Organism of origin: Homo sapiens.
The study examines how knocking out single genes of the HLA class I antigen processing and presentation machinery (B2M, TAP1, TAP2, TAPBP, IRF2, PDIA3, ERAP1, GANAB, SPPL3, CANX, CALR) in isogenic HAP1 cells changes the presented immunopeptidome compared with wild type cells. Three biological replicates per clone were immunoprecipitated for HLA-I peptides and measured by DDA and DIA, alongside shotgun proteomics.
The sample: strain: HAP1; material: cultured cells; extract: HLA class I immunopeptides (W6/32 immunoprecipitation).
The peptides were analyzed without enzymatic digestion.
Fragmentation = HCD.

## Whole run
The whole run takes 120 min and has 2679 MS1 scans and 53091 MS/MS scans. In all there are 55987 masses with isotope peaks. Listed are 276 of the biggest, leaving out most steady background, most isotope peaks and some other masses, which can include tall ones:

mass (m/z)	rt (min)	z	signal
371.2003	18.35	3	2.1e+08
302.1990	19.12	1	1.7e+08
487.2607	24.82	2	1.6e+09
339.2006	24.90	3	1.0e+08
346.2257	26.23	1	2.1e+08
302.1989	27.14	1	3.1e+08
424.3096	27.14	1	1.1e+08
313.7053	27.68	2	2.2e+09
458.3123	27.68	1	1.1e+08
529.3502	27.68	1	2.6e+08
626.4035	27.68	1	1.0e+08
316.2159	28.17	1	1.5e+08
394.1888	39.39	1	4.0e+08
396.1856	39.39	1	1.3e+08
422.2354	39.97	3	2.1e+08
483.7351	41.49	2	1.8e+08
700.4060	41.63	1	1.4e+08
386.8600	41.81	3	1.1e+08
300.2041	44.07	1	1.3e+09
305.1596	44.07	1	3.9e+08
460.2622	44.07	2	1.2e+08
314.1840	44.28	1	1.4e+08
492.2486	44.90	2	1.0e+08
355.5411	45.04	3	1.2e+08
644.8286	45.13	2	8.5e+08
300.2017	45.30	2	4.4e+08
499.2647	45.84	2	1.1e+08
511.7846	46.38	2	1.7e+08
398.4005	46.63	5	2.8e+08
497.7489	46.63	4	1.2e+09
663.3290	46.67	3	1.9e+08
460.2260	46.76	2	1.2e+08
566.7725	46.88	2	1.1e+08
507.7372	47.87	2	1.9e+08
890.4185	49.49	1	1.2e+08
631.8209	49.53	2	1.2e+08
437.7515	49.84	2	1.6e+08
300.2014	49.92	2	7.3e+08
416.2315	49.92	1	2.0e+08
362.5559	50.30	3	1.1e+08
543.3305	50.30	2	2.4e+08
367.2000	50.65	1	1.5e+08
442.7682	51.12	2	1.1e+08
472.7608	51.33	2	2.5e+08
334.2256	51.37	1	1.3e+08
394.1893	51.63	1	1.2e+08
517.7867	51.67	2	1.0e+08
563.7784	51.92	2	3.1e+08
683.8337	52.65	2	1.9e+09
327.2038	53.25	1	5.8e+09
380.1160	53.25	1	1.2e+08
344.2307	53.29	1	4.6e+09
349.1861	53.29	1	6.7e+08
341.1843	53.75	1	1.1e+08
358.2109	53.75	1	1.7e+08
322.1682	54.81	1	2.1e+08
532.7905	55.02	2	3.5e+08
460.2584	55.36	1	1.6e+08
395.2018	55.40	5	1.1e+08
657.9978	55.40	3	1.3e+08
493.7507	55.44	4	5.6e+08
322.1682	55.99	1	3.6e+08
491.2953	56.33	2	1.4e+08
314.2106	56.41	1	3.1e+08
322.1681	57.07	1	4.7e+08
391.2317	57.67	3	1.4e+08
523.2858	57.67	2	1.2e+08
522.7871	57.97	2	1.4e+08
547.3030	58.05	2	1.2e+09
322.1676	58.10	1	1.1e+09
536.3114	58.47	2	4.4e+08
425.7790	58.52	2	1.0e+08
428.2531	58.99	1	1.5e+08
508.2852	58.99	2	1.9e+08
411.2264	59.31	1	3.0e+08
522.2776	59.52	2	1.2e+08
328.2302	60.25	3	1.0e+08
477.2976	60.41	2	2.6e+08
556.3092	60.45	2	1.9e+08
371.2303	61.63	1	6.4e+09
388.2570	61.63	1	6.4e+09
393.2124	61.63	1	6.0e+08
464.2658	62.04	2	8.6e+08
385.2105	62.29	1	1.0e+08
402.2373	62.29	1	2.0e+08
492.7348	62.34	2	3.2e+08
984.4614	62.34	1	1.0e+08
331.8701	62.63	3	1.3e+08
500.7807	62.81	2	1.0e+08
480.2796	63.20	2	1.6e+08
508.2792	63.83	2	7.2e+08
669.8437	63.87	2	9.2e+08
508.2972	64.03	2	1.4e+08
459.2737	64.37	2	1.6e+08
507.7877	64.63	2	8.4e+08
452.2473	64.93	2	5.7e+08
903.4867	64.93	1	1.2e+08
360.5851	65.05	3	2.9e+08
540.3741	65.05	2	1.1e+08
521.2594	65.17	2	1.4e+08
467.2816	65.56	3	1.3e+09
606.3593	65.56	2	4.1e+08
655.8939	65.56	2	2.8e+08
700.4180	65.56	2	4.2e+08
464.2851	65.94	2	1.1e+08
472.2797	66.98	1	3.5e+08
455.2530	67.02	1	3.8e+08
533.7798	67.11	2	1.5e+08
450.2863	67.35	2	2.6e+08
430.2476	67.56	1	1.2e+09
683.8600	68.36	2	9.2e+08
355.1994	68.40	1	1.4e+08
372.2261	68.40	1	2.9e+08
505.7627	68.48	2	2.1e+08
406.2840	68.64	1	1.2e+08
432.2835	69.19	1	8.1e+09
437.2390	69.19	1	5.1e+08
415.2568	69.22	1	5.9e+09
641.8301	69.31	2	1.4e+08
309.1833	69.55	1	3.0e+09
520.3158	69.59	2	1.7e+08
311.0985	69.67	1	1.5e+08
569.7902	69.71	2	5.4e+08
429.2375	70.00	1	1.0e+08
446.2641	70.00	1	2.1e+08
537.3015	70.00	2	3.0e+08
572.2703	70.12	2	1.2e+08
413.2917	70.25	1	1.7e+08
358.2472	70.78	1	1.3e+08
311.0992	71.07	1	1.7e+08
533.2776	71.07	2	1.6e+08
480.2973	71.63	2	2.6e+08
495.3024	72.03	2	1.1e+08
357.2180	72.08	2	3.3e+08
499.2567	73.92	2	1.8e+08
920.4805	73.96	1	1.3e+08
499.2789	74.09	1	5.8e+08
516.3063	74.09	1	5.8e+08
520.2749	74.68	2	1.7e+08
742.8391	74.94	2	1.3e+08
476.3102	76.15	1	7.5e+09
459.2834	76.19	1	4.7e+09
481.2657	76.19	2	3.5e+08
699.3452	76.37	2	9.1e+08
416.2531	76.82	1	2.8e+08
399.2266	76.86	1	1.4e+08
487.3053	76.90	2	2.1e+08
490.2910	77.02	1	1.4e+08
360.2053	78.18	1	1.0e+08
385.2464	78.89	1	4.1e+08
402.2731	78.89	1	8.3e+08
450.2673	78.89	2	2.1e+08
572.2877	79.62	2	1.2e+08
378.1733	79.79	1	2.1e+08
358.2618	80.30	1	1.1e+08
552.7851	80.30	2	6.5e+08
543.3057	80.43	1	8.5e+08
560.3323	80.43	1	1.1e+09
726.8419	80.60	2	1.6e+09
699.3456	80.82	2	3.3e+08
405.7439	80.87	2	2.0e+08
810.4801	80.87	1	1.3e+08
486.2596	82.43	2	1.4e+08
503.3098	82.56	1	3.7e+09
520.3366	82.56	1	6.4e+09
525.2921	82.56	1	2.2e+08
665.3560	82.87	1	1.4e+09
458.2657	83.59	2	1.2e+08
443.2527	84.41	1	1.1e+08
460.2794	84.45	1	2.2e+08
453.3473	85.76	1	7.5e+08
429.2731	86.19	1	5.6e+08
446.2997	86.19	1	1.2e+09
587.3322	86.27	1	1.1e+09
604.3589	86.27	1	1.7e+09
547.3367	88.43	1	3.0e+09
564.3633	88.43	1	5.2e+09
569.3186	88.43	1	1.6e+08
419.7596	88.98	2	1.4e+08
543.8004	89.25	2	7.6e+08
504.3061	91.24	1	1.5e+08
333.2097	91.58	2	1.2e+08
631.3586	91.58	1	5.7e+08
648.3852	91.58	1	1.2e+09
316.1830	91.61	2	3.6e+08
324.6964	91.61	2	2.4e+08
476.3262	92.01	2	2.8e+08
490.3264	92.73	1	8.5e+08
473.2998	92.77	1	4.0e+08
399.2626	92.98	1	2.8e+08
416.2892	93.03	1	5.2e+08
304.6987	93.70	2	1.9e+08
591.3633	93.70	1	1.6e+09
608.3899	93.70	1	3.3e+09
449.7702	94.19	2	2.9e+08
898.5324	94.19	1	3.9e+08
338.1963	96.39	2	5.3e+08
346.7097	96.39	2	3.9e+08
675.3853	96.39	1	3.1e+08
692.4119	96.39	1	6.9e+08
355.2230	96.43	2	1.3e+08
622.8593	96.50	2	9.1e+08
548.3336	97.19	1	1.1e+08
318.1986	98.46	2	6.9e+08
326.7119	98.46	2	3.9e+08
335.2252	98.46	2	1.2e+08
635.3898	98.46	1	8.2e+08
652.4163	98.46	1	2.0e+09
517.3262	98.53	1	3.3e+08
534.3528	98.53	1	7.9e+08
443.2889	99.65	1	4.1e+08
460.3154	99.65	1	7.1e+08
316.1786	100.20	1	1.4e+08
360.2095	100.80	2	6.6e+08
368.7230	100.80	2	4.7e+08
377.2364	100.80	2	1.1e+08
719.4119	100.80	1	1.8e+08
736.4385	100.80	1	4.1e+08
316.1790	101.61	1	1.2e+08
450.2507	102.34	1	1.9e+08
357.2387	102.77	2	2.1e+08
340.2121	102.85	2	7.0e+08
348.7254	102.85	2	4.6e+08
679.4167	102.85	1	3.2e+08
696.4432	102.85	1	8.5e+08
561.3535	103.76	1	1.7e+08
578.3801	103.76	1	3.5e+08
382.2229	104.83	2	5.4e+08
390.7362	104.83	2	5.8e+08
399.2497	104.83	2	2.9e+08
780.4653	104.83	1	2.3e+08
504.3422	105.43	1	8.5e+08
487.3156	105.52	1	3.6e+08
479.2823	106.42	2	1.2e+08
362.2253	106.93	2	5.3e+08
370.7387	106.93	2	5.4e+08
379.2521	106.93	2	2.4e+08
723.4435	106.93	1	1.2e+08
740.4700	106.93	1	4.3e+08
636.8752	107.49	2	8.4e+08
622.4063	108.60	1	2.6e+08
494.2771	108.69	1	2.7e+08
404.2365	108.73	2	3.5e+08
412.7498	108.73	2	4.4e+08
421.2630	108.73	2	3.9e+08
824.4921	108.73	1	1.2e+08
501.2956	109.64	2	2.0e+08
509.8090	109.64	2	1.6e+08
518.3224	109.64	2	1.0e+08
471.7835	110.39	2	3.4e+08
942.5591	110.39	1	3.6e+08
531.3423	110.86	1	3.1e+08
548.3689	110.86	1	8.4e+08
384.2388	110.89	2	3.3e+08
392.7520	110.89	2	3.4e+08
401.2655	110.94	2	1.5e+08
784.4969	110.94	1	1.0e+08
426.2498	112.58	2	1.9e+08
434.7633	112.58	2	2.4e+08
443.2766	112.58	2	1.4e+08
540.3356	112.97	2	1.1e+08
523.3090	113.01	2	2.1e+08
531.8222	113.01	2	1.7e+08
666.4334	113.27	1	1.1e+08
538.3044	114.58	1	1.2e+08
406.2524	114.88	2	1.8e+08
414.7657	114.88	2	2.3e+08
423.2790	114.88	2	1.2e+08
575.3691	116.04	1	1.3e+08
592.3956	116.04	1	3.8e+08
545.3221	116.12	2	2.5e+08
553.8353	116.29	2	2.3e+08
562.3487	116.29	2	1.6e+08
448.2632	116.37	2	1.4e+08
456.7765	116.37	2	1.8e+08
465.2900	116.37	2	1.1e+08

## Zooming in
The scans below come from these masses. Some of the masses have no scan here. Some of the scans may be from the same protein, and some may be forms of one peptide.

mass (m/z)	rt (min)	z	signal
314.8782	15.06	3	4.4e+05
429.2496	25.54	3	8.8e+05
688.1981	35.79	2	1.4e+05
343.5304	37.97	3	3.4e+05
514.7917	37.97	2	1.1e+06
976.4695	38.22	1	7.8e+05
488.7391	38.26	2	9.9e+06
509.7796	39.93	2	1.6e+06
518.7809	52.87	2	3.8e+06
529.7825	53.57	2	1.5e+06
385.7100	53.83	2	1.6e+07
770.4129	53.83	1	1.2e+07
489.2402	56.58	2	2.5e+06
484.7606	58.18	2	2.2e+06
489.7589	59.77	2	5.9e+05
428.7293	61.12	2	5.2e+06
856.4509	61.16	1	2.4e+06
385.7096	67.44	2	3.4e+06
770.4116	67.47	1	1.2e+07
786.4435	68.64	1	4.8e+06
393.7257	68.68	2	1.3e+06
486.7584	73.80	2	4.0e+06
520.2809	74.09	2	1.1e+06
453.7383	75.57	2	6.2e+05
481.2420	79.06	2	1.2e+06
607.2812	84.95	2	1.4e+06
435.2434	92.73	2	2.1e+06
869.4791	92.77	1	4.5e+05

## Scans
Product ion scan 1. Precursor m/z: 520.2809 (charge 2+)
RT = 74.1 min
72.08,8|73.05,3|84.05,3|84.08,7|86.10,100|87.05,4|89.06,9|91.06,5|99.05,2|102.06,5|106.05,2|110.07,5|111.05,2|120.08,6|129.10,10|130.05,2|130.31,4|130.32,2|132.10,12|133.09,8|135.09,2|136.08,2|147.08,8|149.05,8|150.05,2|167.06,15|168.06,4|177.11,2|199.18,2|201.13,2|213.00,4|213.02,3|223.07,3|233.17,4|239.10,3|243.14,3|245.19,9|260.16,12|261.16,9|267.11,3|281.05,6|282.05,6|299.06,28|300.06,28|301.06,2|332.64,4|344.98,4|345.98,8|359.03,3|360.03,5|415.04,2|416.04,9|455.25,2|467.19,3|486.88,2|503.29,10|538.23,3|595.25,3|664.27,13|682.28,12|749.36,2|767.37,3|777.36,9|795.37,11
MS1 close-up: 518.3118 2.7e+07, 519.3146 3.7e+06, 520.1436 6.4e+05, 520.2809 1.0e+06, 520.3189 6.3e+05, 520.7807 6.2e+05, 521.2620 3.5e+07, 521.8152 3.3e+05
Peak assignments:
86.10: imm(L/I)
664.27: b7-H2O
132.10: y1
682.28: b7
795.37: b8
245.19: y2
777.36: b8-H2O
110.07: imm(H)
102.06: imm(E)
332.64: b7-H2O^2+
267.11: b2
84.05: imm(E-H2O)
767.37: a8
467.19: b4
538.23: b5
595.25: b6
Top candidate: HEAEAGSLLL
Assignment confidence: confident
Protein: NBAS subunit of NRZ tethering complex (NBAS, A2RRP1)

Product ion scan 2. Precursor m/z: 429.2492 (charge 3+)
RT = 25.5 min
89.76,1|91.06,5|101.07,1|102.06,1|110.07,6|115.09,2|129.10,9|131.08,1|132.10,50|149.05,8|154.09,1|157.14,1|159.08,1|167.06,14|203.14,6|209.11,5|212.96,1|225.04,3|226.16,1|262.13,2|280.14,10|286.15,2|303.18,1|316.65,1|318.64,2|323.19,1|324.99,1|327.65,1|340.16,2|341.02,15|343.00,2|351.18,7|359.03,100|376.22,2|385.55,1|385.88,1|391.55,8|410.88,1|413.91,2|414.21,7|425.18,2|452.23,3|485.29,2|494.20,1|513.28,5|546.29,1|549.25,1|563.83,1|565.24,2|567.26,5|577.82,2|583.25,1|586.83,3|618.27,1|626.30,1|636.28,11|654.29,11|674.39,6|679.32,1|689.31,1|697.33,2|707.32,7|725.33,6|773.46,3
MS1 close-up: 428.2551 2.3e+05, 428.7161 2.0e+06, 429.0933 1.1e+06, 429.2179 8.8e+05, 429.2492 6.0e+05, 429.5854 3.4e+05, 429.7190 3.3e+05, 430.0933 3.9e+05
Peak assignments:
132.10: y1
414.21: b3
674.39: y5
513.28: b4
773.46: y6
485.29: a4
577.82: b9^2+
286.15: b2
546.29: y4
101.07: imm(Q)
102.06: imm(E)
Top candidate: REQVVKREEL
Assignment confidence: confident
Protein: Aldo-keto reductase family 1 member B1 (AKR1B1, P15121)

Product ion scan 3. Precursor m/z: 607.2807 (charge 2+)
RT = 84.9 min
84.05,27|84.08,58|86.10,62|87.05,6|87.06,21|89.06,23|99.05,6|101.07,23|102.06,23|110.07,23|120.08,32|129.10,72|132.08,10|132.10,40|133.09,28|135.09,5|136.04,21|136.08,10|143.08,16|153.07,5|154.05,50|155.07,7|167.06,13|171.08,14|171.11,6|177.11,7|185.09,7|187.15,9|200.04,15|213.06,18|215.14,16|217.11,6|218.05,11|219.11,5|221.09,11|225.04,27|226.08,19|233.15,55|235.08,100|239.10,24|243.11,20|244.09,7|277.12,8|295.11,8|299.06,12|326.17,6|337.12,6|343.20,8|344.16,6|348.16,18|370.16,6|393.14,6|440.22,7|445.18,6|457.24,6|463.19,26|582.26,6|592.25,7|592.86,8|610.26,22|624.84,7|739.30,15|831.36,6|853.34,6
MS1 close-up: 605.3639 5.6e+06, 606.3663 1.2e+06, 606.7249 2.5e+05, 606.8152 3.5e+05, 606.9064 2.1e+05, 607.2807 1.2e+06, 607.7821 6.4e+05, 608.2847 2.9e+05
Peak assignments:
235.08: b2
86.10: imm(L/I)
233.15: y2
132.10: y1
120.08: imm(F)
84.05: imm(E-H2O)
463.19: b4
102.06: imm(E)
101.07: imm(Q)
610.26: b5
87.06: imm(N)
348.16: b3
215.14: y2-H2O
739.30: b6
171.08: b2-CH4SO
343.20: y3-H2O
592.25: b5-H2O
582.26: a5
445.18: b4-H2O
853.34: b7
457.24: y4-H2O
344.16: internal NQT
Top candidate: SM[Oxidation]LDFENQTL
Assignment confidence: confident
Protein: Caprin-1 (CAPRIN1, Q14444)

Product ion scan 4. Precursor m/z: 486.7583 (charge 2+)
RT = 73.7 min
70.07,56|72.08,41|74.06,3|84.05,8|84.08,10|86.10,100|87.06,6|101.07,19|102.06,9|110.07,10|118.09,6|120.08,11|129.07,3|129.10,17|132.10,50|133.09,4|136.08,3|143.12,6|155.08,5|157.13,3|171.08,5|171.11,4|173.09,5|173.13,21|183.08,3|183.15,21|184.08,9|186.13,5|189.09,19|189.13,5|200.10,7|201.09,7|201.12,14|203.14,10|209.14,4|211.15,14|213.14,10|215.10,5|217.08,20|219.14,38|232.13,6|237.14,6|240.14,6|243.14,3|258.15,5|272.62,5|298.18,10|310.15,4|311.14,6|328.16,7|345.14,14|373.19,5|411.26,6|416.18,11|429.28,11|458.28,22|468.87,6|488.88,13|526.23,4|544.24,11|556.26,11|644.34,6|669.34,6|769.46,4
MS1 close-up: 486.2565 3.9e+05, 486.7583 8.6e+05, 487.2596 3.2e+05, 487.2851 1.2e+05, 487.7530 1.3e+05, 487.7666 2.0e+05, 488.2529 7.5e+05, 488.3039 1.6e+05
Peak assignments:
86.10: imm(L/I)
70.07: imm(P)
132.10: y1
219.14: y2
183.15: internal PL-CO
217.08: b2
101.07: imm(Q)
189.09: a2
211.15: internal PL
201.12: y2-H2O
345.14: b3
544.24: b5
416.18: b4
429.28: y4
298.18: internal PLS
102.06: imm(E)
84.05: imm(E-H2O)
328.16: internal QAQ
200.10: internal QA
411.26: y4-H2O
526.23: b5-H2O
Top candidate: SEQAQPLSL
Assignment confidence: confident
Protein: Transcription factor 7-like 1 (TCF7L1, Q9HCS4)

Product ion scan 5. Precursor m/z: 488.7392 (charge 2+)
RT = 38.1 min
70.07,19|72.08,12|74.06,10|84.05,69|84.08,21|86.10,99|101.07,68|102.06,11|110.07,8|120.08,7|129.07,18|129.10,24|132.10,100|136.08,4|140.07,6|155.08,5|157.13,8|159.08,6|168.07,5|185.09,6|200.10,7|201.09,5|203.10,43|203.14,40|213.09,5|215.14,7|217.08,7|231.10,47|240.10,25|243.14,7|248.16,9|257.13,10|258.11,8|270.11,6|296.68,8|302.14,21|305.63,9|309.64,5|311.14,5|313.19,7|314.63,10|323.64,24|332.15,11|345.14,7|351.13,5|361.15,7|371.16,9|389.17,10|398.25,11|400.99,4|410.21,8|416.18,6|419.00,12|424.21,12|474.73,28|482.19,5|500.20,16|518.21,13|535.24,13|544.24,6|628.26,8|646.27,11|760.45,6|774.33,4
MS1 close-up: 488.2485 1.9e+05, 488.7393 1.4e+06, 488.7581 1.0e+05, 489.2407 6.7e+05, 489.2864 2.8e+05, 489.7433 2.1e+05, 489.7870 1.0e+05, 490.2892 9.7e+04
Peak assignments:
132.10: y1
86.10: imm(L/I)
84.05: imm(E-H2O)
101.07: imm(Q)
231.10: b2
203.10: a2
203.14: y2
240.10: internal EQ-H2O
302.14: b3
500.20: b5-H2O
518.21: b5
102.06: imm(E)
646.27: b6
389.17: b4
257.13: internal QQ
74.06: a1
371.16: b4-H2O
628.26: b6-H2O
258.11: internal EQ
345.14: internal SEQ
200.10: internal QA
217.08: internal SE
313.19: y3-H2O
159.08: internal AS
416.18: internal ASEQ
201.09: internal EA
213.09: b2-H2O
774.33: b7
Top candidate: TEASEQQAL
Assignment confidence: confident
Protein: Nucleoporin NUP188 (NUP188, Q5SRE5)

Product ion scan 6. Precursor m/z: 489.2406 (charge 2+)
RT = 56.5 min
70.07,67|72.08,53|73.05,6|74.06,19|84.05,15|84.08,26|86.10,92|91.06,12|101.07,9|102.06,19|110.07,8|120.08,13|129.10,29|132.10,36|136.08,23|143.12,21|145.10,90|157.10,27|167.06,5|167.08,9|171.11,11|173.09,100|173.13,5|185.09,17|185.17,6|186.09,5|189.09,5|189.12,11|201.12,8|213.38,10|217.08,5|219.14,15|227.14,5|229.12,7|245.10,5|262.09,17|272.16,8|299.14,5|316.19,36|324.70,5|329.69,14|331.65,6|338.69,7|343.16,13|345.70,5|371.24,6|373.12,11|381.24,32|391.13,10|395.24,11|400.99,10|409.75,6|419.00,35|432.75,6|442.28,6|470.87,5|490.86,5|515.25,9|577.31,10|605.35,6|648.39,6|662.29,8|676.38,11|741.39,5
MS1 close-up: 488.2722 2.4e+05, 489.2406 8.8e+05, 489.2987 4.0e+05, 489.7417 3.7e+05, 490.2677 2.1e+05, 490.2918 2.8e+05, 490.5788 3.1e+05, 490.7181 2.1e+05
Peak assignments:
173.09: b2
86.10: imm(L/I)
145.10: a2
70.07: imm(P)
72.08: imm(V)
132.10: y1
316.19: y3
157.10: internal PS-CO
143.12: internal AV-CO
74.06: a1
102.06: imm(E)
185.09: internal PS
262.09: internal NM[Oxidation]
219.14: y2
84.05: imm(E-H2O)
343.16: internal VEN
171.11: internal AV
373.12: internal ENM[Oxidation]-H2O
391.13: internal ENM[Oxidation]
167.08: internal PS-H2O
515.25: b5
272.16: b3
201.12: y2-H2O
662.29: b6
229.12: internal VE
741.39: y7-CH4SO
245.10: internal M[Oxidation]P
Top candidate: TAVENM[Oxidation]PSL
Assignment confidence: confident
Protein: Fatty acid synthase (FASN, P49327)

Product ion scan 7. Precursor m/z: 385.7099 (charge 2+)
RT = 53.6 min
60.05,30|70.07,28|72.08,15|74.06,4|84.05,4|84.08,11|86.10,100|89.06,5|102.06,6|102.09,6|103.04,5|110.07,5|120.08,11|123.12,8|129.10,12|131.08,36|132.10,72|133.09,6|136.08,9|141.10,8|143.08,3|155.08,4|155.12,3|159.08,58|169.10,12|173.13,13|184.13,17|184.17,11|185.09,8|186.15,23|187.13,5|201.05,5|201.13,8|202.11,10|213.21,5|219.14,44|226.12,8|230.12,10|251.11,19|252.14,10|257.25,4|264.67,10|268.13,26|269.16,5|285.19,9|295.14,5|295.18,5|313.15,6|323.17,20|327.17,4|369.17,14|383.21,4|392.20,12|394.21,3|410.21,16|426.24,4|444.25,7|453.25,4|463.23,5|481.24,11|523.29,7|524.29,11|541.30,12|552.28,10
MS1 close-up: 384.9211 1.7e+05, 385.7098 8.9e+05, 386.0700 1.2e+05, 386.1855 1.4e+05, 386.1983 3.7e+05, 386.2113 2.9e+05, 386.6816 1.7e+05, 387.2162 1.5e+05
Peak assignments:
86.10: imm(L/I)
132.10: y1
159.08: b2
219.14: y2
131.08: a2
60.05: a1
70.07: imm(P)
323.17: internal APPG
410.21: internal PPGAS
169.10: internal AP
541.30: y6
481.24: b6
524.29: a7
230.12: b3
252.14: internal PPG
552.28: b7
141.10: internal AP-CO
201.13: y2-H2O
226.12: internal PGA
444.25: y5
523.29: y6-H2O
313.15: internal PGAS
463.23: b6-H2O
453.25: a6
426.24: y5-H2O
155.08: internal PG
327.17: b4
143.08: internal AA
Top candidate: SAAPPGASL
Assignment confidence: confident
Protein: Androgen receptor (AR, P10275)

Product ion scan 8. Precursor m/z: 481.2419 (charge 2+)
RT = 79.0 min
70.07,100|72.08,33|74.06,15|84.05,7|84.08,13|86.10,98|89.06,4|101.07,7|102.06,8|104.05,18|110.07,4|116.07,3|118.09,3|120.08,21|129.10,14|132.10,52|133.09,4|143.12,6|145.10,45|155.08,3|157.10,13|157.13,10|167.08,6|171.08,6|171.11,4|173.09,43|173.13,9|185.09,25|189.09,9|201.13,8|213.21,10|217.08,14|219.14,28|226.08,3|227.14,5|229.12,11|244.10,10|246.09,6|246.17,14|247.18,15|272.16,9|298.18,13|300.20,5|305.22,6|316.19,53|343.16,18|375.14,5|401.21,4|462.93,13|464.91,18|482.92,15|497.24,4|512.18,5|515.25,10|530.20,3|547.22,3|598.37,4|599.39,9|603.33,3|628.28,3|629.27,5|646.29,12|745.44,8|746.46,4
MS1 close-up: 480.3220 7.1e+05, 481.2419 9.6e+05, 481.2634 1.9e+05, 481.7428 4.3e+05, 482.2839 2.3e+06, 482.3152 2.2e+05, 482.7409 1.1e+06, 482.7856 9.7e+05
Against scan 6, this peptide measures about 16.00 Da lighter. The peaks in common include that scan's b2, b3, b5, y1, y2 and y3. Moved by the same mass: scan 6's b6 to 646.29.
Peak assignments:
70.07: imm(P)
86.10: imm(L/I)
316.19: y3
132.10: y1
145.10: a2
173.09: b2
72.08: imm(V)
219.14: y2
185.09: internal PS
104.05: imm(M)
343.16: internal VEN
74.06: a1
298.18: y3-H2O
157.10: internal PS-CO
646.29: b6
229.12: internal VE
244.10: internal EN
515.25: b5
272.16: b3
201.13: y2-H2O
102.06: imm(E)
84.05: imm(E-H2O)
246.09: internal NM
143.12: internal AV-CO
167.08: internal PS-H2O
375.14: internal ENM
629.27: b6-NH3
401.21: b4
171.11: internal AV
497.24: b5-H2O
628.28: b6-H2O
226.08: internal EN-H2O
155.08: b2-H2O
Top candidate: TAVENMPSL
Assignment confidence: confident
Protein: Fatty acid synthase (FASN, P49327)

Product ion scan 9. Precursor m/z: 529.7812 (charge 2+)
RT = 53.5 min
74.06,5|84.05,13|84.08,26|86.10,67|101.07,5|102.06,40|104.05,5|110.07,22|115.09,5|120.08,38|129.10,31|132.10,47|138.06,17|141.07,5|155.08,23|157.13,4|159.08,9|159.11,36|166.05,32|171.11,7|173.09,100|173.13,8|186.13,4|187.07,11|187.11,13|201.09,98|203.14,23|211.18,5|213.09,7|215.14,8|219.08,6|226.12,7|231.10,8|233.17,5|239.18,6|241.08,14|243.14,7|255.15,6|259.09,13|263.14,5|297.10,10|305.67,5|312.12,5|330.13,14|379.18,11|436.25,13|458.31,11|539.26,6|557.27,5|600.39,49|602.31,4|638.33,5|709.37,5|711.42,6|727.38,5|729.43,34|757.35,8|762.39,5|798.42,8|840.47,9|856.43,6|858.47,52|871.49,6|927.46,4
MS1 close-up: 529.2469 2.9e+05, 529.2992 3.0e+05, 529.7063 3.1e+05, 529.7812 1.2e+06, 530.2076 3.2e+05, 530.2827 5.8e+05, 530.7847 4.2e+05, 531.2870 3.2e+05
Peak assignments:
173.09: a2
201.09: b2
86.10: imm(L/I)
858.47: y8
600.39: y6
132.10: y1
102.06: imm(E)
729.43: y7
203.14: y2
330.13: b3
241.08: internal EE-H2O
84.05: imm(E-H2O)
259.09: internal EE
458.31: y4
379.18: b7^2+
840.47: y8-H2O
757.35: b7
231.10: internal EE-CO
171.11: internal VA
856.43: b8
711.42: y7-H2O
312.12: b3-H2O
927.46: b9
Top candidate: AEEEAARVAL
Assignment confidence: confident
Protein: Large ribosomal subunit protein mL44 (MRPL44, Q9H9J2)

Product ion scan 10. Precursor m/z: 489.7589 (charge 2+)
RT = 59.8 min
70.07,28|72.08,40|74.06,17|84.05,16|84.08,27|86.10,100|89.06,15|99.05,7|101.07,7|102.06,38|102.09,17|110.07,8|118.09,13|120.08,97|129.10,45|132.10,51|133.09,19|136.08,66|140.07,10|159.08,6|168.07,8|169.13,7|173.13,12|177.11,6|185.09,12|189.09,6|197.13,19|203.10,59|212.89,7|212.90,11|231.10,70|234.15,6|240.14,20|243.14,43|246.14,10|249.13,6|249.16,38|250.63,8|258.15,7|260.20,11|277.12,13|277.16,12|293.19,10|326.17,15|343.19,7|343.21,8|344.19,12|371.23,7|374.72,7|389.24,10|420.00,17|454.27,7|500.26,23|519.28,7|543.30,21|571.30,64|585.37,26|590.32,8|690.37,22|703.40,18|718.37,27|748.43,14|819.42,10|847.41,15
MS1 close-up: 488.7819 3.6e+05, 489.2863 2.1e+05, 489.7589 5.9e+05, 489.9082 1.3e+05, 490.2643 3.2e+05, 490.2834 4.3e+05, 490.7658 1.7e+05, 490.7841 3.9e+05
Peak assignments: no ion series assigned
Top candidate: no reliable match

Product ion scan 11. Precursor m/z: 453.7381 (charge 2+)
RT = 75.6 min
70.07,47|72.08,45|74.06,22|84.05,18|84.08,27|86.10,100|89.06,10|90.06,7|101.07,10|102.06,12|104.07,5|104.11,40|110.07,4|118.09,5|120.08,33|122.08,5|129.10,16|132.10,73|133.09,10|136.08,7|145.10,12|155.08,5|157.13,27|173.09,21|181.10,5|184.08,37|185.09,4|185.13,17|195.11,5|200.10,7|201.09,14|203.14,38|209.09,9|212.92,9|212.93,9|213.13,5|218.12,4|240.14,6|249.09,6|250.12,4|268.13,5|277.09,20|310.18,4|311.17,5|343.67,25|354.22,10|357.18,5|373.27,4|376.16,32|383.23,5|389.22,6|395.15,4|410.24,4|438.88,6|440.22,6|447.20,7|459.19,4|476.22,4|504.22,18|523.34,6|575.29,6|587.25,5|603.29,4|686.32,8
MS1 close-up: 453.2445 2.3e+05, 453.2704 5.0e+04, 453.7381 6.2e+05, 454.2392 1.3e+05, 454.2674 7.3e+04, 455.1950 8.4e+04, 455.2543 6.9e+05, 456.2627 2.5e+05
Peak assignments:
86.10: imm(L/I)
132.10: y1
72.08: imm(V)
203.14: y2
376.16: b3
74.06: imm(T)
277.09: b2
84.05: imm(E-H2O)
504.22: b5
185.13: y2-H2O
102.06: imm(E)
686.32: b7-H2O
447.20: b4
249.09: a2
575.29: a6
440.22: b5-CH4SO
357.18: internal EVAG
476.22: a5
603.29: b6
Top candidate: M[Oxidation]EVAGVTAL
Assignment confidence: confident
Protein: 26S proteasome non-ATPase regulatory subunit 2 (PSMD2, Q13200)

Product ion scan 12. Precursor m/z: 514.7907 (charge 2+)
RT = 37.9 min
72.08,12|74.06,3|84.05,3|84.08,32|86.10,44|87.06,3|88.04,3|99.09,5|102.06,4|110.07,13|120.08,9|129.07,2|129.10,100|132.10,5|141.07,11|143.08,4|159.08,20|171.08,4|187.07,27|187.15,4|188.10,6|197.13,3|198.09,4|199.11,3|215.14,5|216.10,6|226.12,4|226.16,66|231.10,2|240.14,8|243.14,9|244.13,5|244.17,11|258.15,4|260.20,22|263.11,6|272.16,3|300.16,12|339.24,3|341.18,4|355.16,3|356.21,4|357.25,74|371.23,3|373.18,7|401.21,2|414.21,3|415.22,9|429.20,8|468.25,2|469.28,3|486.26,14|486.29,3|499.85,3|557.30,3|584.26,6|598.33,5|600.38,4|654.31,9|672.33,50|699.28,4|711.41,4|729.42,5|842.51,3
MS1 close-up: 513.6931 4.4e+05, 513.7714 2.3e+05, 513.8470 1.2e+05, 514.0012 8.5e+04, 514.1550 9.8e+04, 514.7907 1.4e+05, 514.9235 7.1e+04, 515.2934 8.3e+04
Peak assignments:
357.25: y3
226.16: internal PK
672.33: b6
86.10: imm(L/I)
84.08: imm(K-NH3)
187.07: b2
260.20: y2
159.08: a2
486.26: internal LEKD
300.16: b3
243.14: internal EL
654.31: b6-H2O
429.20: b4
240.14: internal EK-H2O
373.18: internal EKD
244.13: internal KD
215.14: internal EL-CO
729.42: y6
132.10: y1
341.18: internal KDP
600.38: y5
102.06: imm(E)
356.21: y6-H2O^2+
711.41: y6-H2O
258.15: internal EK
88.04: imm(D)
355.16: internal EKD-H2O
272.16: a3
842.51: y7
469.28: internal KDPK
557.30: b5
84.05: imm(E-H2O)
339.24: y3-H2O
371.23: internal LEK
401.21: a4
Top candidate: GELEKDPKL
Assignment confidence: confident
Protein: CCR4-NOT transcription complex subunit 11 (CNOT11, Q9UKZ1)

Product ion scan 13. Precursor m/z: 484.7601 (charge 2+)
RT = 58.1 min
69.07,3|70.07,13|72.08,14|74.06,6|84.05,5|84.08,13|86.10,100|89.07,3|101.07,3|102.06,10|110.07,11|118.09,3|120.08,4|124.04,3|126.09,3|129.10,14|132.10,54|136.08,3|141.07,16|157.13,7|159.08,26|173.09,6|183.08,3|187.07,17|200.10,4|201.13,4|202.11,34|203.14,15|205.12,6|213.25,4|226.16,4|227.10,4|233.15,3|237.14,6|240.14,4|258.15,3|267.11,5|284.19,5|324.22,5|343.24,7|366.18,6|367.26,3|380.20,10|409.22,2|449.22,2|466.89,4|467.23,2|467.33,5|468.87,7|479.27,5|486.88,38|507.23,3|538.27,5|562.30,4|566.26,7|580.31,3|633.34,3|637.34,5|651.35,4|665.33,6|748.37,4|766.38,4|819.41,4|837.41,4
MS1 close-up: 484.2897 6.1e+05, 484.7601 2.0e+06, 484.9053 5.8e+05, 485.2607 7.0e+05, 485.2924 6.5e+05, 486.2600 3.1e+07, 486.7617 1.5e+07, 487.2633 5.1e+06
Peak assignments:
86.10: imm(L/I)
132.10: y1
203.14: y2
72.08: imm(V)
110.07: imm(H)
102.06: imm(E)
366.18: internal EHV
74.06: a1
538.27: b5
84.05: imm(E-H2O)
637.34: b6
201.13: b2
766.38: b7
819.41: b8-H2O
748.37: b7-H2O
837.41: b8
Top candidate: TVAEHVEAI
Assignment confidence: probable
Protein: Scavenger receptor class F member 1 (SCARF1, Q14162)

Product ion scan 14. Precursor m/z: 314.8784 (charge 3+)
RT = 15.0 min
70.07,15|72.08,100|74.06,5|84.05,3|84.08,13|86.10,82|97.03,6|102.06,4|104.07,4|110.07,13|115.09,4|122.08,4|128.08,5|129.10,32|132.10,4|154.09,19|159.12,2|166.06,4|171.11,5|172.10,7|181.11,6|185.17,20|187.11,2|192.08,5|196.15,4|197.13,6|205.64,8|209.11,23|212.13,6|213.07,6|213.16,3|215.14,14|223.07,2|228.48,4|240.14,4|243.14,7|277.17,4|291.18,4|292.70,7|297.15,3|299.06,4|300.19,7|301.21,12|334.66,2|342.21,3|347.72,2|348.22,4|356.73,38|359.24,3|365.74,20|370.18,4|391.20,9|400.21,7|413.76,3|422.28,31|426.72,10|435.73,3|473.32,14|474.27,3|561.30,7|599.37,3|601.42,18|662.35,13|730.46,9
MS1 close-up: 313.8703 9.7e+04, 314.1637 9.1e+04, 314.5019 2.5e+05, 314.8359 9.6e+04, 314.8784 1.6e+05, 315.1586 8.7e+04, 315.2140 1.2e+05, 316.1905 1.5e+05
Peak assignments:
72.08: imm(V)
86.10: imm(L/I)
356.73: y6-H2O^2+
422.28: y7^2+
365.74: y6^2+
185.17: a2
601.42: y5
473.32: y4
215.14: internal IE-CO
84.08: imm(K-NH3)
301.21: y5^2+
730.46: y6
292.70: y5-NH3^2+
243.14: internal IE
132.10: y1
102.06: imm(E)
213.16: b2
84.05: imm(E-H2O)
413.76: y7-NH3^2+
342.21: b3
Top candidate: VIEKGRKL
Assignment confidence: probable

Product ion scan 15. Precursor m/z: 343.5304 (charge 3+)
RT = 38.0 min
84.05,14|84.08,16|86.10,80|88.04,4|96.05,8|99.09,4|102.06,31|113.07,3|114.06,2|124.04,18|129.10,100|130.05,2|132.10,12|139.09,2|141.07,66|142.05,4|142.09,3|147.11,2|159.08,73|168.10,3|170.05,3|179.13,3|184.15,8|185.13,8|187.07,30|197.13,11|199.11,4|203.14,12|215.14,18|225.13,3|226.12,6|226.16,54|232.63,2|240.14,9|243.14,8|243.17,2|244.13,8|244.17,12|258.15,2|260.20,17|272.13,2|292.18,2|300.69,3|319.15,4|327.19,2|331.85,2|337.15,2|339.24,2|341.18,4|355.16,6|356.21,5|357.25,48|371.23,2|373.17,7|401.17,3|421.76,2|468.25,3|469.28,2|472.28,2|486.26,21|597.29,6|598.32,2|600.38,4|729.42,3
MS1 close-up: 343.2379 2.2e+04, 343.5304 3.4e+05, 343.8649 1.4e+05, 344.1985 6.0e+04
Same neutral mass as scan 12, in a different charge state and at about the same time. The peaks in common include scan 12's b2, y1, y2, y3, y5 and y6.
Peak assignments:
86.10: imm(L/I)
159.08: a2
357.25: y3
102.06: imm(E)
187.07: b2
486.26: internal LEKD
260.20: y2
84.08: imm(K-NH3)
84.05: imm(E-H2O)
132.10: y1
373.17: internal EKD
355.16: internal EKD-H2O
356.21: y6-H2O^2+
88.04: imm(D)
600.38: y5
341.18: internal KDP
300.69: y5^2+
729.42: y6
179.13: y3^2+
339.24: y3-H2O
469.28: internal KDPK
371.23: internal LEK
292.18: y5-NH3^2+
421.76: y7^2+
472.28: y4
243.17: y2-NH3
Top candidate: GELEKDPKL
Assignment confidence: confident
Protein: CCR4-NOT transcription complex subunit 11 (CNOT11, Q9UKZ1)

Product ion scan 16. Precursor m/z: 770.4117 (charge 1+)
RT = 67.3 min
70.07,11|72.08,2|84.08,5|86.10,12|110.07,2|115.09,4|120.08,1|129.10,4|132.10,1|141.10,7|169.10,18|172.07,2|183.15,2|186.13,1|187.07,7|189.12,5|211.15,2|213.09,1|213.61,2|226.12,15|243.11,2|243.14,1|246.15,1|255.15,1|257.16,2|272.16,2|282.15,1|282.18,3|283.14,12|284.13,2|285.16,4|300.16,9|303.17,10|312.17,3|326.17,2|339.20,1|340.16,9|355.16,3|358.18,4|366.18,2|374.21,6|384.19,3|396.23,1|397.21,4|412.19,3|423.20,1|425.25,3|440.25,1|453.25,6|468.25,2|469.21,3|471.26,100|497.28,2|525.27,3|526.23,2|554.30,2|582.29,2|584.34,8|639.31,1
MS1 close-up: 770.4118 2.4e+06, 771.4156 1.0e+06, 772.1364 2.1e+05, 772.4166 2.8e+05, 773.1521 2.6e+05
Peak assignments:
471.26: y6
169.10: internal PA
226.12: internal PAG
283.14: internal PAGG
86.10: imm(L/I)
70.07: imm(P)
303.17: y4
340.16: internal PAGGG
300.16: b3
584.34: y7
141.10: internal PA-CO
187.07: b2
374.21: y5
189.12: y2
285.16: y4-H2O
397.21: b4
282.18: internal LPA
525.27: b6
468.25: b5
497.28: a6
211.15: internal LP
243.11: internal AGGG
582.29: b7
554.30: a7
172.07: internal GGG
272.16: a3
183.15: internal LP-CO
440.25: a5
639.31: b8
132.10: y1
243.14: internal EL
339.20: internal LPAG
246.15: y3
Top candidate: GELPAGGGL
Assignment confidence: confident
Protein: Ribonucleoprotein PTB-binding 1 (RAVER1, Q8IY67)

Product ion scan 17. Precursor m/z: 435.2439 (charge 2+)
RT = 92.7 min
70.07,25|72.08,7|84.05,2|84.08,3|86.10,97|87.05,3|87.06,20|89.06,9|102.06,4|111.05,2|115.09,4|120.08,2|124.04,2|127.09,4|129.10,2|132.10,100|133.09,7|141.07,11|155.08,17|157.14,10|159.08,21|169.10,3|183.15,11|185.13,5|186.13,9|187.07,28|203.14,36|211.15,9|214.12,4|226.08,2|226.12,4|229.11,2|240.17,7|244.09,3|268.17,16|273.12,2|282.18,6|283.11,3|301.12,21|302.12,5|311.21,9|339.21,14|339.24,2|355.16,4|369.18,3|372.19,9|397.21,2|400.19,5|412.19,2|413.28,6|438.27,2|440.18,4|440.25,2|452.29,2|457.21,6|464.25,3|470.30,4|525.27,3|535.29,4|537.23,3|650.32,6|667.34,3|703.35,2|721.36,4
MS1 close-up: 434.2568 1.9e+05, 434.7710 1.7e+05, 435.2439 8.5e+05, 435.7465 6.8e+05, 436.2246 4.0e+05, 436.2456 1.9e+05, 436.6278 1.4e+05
Peak assignments:
132.10: y1
86.10: imm(L/I)
203.14: y2
187.07: b2
70.07: imm(P)
301.12: b3
159.08: a2
87.06: imm(N)
155.08: internal GP
268.17: internal GPL
339.21: internal GPLA
183.15: internal PL-CO
211.15: internal PL
372.19: a4
186.13: internal NV-CO
72.08: imm(V)
650.32: b7-NH3
282.18: internal PLA
457.21: b5
413.28: y4
400.19: b4
185.13: y2-H2O
302.12: b3 isotope
470.30: y5
440.18: b5-NH3
127.09: internal GP-CO
102.06: imm(E)
721.36: b8-NH3
214.12: internal NV
537.23: b6-NH3
244.09: internal EN
667.34: b7
283.11: b3-H2O
273.12: a3
226.08: internal EN-H2O
84.05: imm(E-H2O)
Top candidate: GENVGPLAL
Assignment confidence: confident
Protein: Protein zwilch homolog (ZWILCH, Q9H900)

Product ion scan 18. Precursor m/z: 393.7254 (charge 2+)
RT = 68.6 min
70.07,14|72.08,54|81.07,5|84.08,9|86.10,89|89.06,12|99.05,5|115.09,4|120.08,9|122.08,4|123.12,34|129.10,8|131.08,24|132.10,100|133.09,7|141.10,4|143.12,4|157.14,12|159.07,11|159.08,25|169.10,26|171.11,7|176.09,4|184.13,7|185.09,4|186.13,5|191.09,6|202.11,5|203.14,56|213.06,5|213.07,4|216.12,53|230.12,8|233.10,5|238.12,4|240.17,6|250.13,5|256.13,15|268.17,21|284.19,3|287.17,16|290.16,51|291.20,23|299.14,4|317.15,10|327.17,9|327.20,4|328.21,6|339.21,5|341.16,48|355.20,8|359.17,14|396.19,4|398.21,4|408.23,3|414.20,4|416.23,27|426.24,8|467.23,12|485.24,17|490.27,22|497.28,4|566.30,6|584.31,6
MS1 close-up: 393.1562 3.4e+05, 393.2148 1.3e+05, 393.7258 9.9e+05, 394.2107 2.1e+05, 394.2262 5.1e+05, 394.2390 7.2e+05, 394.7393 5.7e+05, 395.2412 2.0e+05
Peak assignments:
132.10: y1
86.10: imm(L/I)
203.14: y2
72.08: imm(V)
169.10: internal PA
159.08: b2
131.08: a2
268.17: internal PAV
485.24: b6
256.13: internal ASP
70.07: imm(P)
467.23: b6-H2O
317.15: b4
327.17: internal AASP
230.12: b3
355.20: internal SPAV
171.11: internal AV
566.30: b7-H2O
584.31: b7
339.21: internal PAVA
185.09: internal SP
299.14: b4-H2O
143.12: internal AV-CO
414.20: b5
238.12: internal ASP-H2O
396.19: b5-H2O
141.10: internal PA-CO
Top candidate: SAASPAVAL
Assignment confidence: confident
Protein: Ligand of Numb protein X 2 (LNX2, Q8N448)

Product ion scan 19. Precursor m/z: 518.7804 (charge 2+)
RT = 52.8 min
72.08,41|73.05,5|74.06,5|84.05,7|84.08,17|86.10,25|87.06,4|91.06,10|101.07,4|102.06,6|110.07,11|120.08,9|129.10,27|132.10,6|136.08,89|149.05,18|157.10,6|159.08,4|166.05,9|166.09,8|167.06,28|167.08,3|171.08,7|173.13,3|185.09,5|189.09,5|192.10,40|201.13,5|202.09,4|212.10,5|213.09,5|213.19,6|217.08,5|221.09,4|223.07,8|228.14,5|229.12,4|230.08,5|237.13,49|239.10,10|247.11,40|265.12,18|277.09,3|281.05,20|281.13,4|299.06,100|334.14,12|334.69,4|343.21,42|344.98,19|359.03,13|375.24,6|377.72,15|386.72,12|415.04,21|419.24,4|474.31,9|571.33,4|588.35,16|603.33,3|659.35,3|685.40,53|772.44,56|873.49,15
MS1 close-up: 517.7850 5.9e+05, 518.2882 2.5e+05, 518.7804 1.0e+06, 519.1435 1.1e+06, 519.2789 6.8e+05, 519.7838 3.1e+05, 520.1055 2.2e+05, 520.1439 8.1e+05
Peak assignments:
136.08: imm(Y)
772.44: y7
685.40: y6
237.13: a2
343.21: y6^2+
72.08: imm(V)
247.11: b2-H2O
86.10: imm(L/I)
265.12: b2
588.35: y5
873.49: y8
377.72: y7-H2O^2+
386.72: y7^2+
334.14: b3-H2O
474.31: y4
171.08: internal TS-H2O
375.24: y3
157.10: internal SP-CO
132.10: y1
74.06: imm(T)
201.13: y2-H2O
185.09: internal SP
189.09: internal TS
212.10: internal PN
334.69: y6-NH3^2+
571.33: y5-NH3
87.06: imm(N)
167.08: internal SP-H2O
Top candidate: YTSPNVRSL
Assignment confidence: confident
Protein: Zinc finger protein 462 (ZNF462, Q96JM2)

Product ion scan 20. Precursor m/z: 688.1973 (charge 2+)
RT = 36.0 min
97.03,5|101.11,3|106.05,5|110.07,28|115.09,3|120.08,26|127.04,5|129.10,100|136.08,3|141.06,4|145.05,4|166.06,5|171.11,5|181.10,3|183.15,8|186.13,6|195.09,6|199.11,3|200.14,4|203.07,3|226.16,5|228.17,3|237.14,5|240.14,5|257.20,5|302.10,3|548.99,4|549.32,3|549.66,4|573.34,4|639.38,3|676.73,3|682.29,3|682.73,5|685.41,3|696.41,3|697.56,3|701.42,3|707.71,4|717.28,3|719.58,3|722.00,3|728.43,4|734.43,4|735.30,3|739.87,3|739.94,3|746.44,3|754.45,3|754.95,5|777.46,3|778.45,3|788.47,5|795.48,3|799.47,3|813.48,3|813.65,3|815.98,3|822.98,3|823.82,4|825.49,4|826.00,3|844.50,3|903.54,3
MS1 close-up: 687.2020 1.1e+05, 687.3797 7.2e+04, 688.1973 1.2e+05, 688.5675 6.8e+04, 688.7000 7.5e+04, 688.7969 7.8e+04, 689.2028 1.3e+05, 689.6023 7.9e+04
Peak assignments: no ion series assigned
Top candidate: unassigned

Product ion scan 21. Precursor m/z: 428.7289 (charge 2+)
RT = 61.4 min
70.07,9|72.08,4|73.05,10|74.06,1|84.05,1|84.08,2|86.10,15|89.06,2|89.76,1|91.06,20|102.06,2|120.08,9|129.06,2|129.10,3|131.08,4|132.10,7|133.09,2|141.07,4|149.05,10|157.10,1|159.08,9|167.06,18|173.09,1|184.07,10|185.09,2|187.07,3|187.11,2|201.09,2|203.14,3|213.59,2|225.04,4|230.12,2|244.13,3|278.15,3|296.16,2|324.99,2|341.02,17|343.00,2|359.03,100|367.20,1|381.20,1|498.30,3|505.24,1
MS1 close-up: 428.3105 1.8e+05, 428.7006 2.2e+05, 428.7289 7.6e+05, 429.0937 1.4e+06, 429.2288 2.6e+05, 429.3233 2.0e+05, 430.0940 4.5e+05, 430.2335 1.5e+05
Peak assignments:
86.10: imm(L/I)
159.08: b2
70.07: imm(P)
132.10: y1
141.07: b2-H2O
131.08: a2
498.30: y5
203.14: y2
102.06: imm(E)
230.12: b3
84.05: imm(E-H2O)
74.06: imm(T)
Top candidate: SAAEPPTAL
Assignment confidence: confident
Protein: Fanconi anemia group C protein (FANCC, Q00597)

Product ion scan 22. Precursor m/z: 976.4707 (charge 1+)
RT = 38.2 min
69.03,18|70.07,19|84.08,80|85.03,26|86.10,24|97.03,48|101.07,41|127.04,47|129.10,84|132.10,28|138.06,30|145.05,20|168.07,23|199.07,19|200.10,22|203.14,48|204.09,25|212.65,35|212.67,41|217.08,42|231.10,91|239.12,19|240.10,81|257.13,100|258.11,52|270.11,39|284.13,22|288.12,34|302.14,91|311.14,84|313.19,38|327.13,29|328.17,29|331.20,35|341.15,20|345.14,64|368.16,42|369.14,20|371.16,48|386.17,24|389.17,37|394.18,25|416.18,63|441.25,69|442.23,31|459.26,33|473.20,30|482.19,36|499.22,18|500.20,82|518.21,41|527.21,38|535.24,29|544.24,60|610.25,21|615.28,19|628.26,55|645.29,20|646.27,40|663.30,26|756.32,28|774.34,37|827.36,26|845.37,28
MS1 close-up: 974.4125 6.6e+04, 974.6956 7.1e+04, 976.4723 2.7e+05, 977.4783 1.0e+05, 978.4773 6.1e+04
Same neutral mass as scan 5, at another charge and at about the same time. Shared peaks include that scan's b2, b3, b4, b5, b6, b7, y1 and y2.
Peak assignments:
231.10: b2
302.14: b3
500.20: b5-H2O
441.25: y4-H2O
345.14: internal SEQ
416.18: internal ASEQ
628.26: b6-H2O
203.14: y2
371.16: b4-H2O
368.16: internal EQQ-H2O
101.07: imm(Q)
518.21: b5
646.27: b6
270.11: internal EAS-H2O
313.19: y3-H2O
774.34: b7
389.17: b4
331.20: y3
288.12: internal EAS
459.26: y4
442.23: y4-NH3
473.20: internal SEQQ
328.17: internal QQA
327.13: internal SEQ-H2O
845.37: b8
132.10: y1
756.32: b7-H2O
827.36: b8-H2O
386.17: internal EQQ
86.10: imm(L/I)
Top candidate: TEASEQQAL
Assignment confidence: confident
Protein: Nucleoporin NUP188 (NUP188, Q5SRE5)

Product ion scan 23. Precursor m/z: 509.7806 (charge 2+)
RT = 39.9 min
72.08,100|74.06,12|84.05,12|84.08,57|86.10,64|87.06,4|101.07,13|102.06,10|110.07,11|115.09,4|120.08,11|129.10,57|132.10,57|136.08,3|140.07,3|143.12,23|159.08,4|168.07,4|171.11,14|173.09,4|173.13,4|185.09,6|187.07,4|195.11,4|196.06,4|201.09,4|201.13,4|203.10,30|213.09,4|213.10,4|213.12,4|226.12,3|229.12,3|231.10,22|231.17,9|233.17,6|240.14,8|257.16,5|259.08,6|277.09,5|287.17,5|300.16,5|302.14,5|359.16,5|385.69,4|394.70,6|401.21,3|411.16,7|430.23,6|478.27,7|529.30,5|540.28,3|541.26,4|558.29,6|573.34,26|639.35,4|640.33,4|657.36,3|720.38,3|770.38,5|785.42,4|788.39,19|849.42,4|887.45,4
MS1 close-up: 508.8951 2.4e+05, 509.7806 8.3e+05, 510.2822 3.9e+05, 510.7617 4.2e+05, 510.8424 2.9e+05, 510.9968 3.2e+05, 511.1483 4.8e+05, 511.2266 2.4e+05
Peak assignments:
72.08: imm(V)
86.10: imm(L/I)
84.08: imm(K-NH3)
132.10: y1
203.10: a2
231.10: b2
788.39: b7
101.07: imm(Q)
84.05: imm(E-H2O)
74.06: a1
102.06: imm(E)
231.17: y2
394.70: b7^2+
430.23: internal KTEA
257.16: internal QK
359.16: b3
770.38: b7-H2O
302.14: internal TEA
887.45: b8
213.09: b2-H2O
385.69: b7-H2O^2+
173.09: internal EA-CO
201.09: internal EA
401.21: internal TEAV
Top candidate: TEQKTEAVL
Assignment confidence: confident
Protein: Zinc finger protein 462 (ZNF462, Q96JM2)
Probable second peptide in the scan: AVEM[Oxidation]PSRTL (2+), giving b2 171.11, b3 300.16, y5 573.34, y6 720.38, y7 849.42

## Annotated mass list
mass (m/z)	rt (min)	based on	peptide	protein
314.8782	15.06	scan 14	VIEKGRKL	-
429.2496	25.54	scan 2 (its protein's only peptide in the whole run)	REQVVKREEL	AKR1B1 (rests on one peptide)
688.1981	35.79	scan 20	unknown	-
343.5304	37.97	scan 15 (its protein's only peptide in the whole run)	GELEKDPKL	CNOT11 (rests on one peptide)
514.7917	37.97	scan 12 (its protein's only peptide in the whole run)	GELEKDPKL	CNOT11 (rests on one peptide)
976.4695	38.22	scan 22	TEASEQQAL	NUP188
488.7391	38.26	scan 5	TEASEQQAL	NUP188
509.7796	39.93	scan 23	TEQKTEAVL	ZNF462
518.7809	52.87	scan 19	YTSPNVRSL	ZNF462
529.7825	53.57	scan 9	AEEEAARVAL	MRPL44
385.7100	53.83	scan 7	SAAPPGASL	AR
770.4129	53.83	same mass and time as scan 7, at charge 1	SAAPPGASL	AR
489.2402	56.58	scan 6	TAVENM[Oxidation]PSL	FASN
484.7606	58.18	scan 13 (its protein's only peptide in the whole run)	TVAEHVEAI	SCARF1 (rests on one peptide)
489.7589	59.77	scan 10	unknown	-
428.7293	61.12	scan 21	SAAEPPTAL	FANCC
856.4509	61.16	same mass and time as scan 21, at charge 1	SAAEPPTAL	FANCC
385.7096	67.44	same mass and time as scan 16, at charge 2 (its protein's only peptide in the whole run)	GELPAGGGL	RAVER1 (rests on one peptide)
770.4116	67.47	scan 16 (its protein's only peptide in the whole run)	GELPAGGGL	RAVER1 (rests on one peptide)
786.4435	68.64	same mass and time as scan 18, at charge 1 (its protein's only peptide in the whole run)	SAASPAVAL	LNX2 (rests on one peptide)
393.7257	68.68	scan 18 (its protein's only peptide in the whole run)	SAASPAVAL	LNX2 (rests on one peptide)
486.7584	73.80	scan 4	SEQAQPLSL	TCF7L1
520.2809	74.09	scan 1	HEAEAGSLLL	NBAS
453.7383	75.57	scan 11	M[Oxidation]EVAGVTAL	PSMD2
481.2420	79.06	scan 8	TAVENMPSL	FASN
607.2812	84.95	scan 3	SM[Oxidation]LDFENQTL	CAPRIN1
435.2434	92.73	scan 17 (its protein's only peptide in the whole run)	GENVGPLAL	ZWILCH (rests on one peptide)
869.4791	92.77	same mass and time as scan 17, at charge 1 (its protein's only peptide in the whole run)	GENVGPLAL	ZWILCH (rests on one peptide)

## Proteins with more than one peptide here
- Scans 19 and 23: 2 peptides of Zinc finger protein 462 (ZNF462, Q96JM2). These scans cover residues 932-940 and 2183-2191 of its 2506 residues.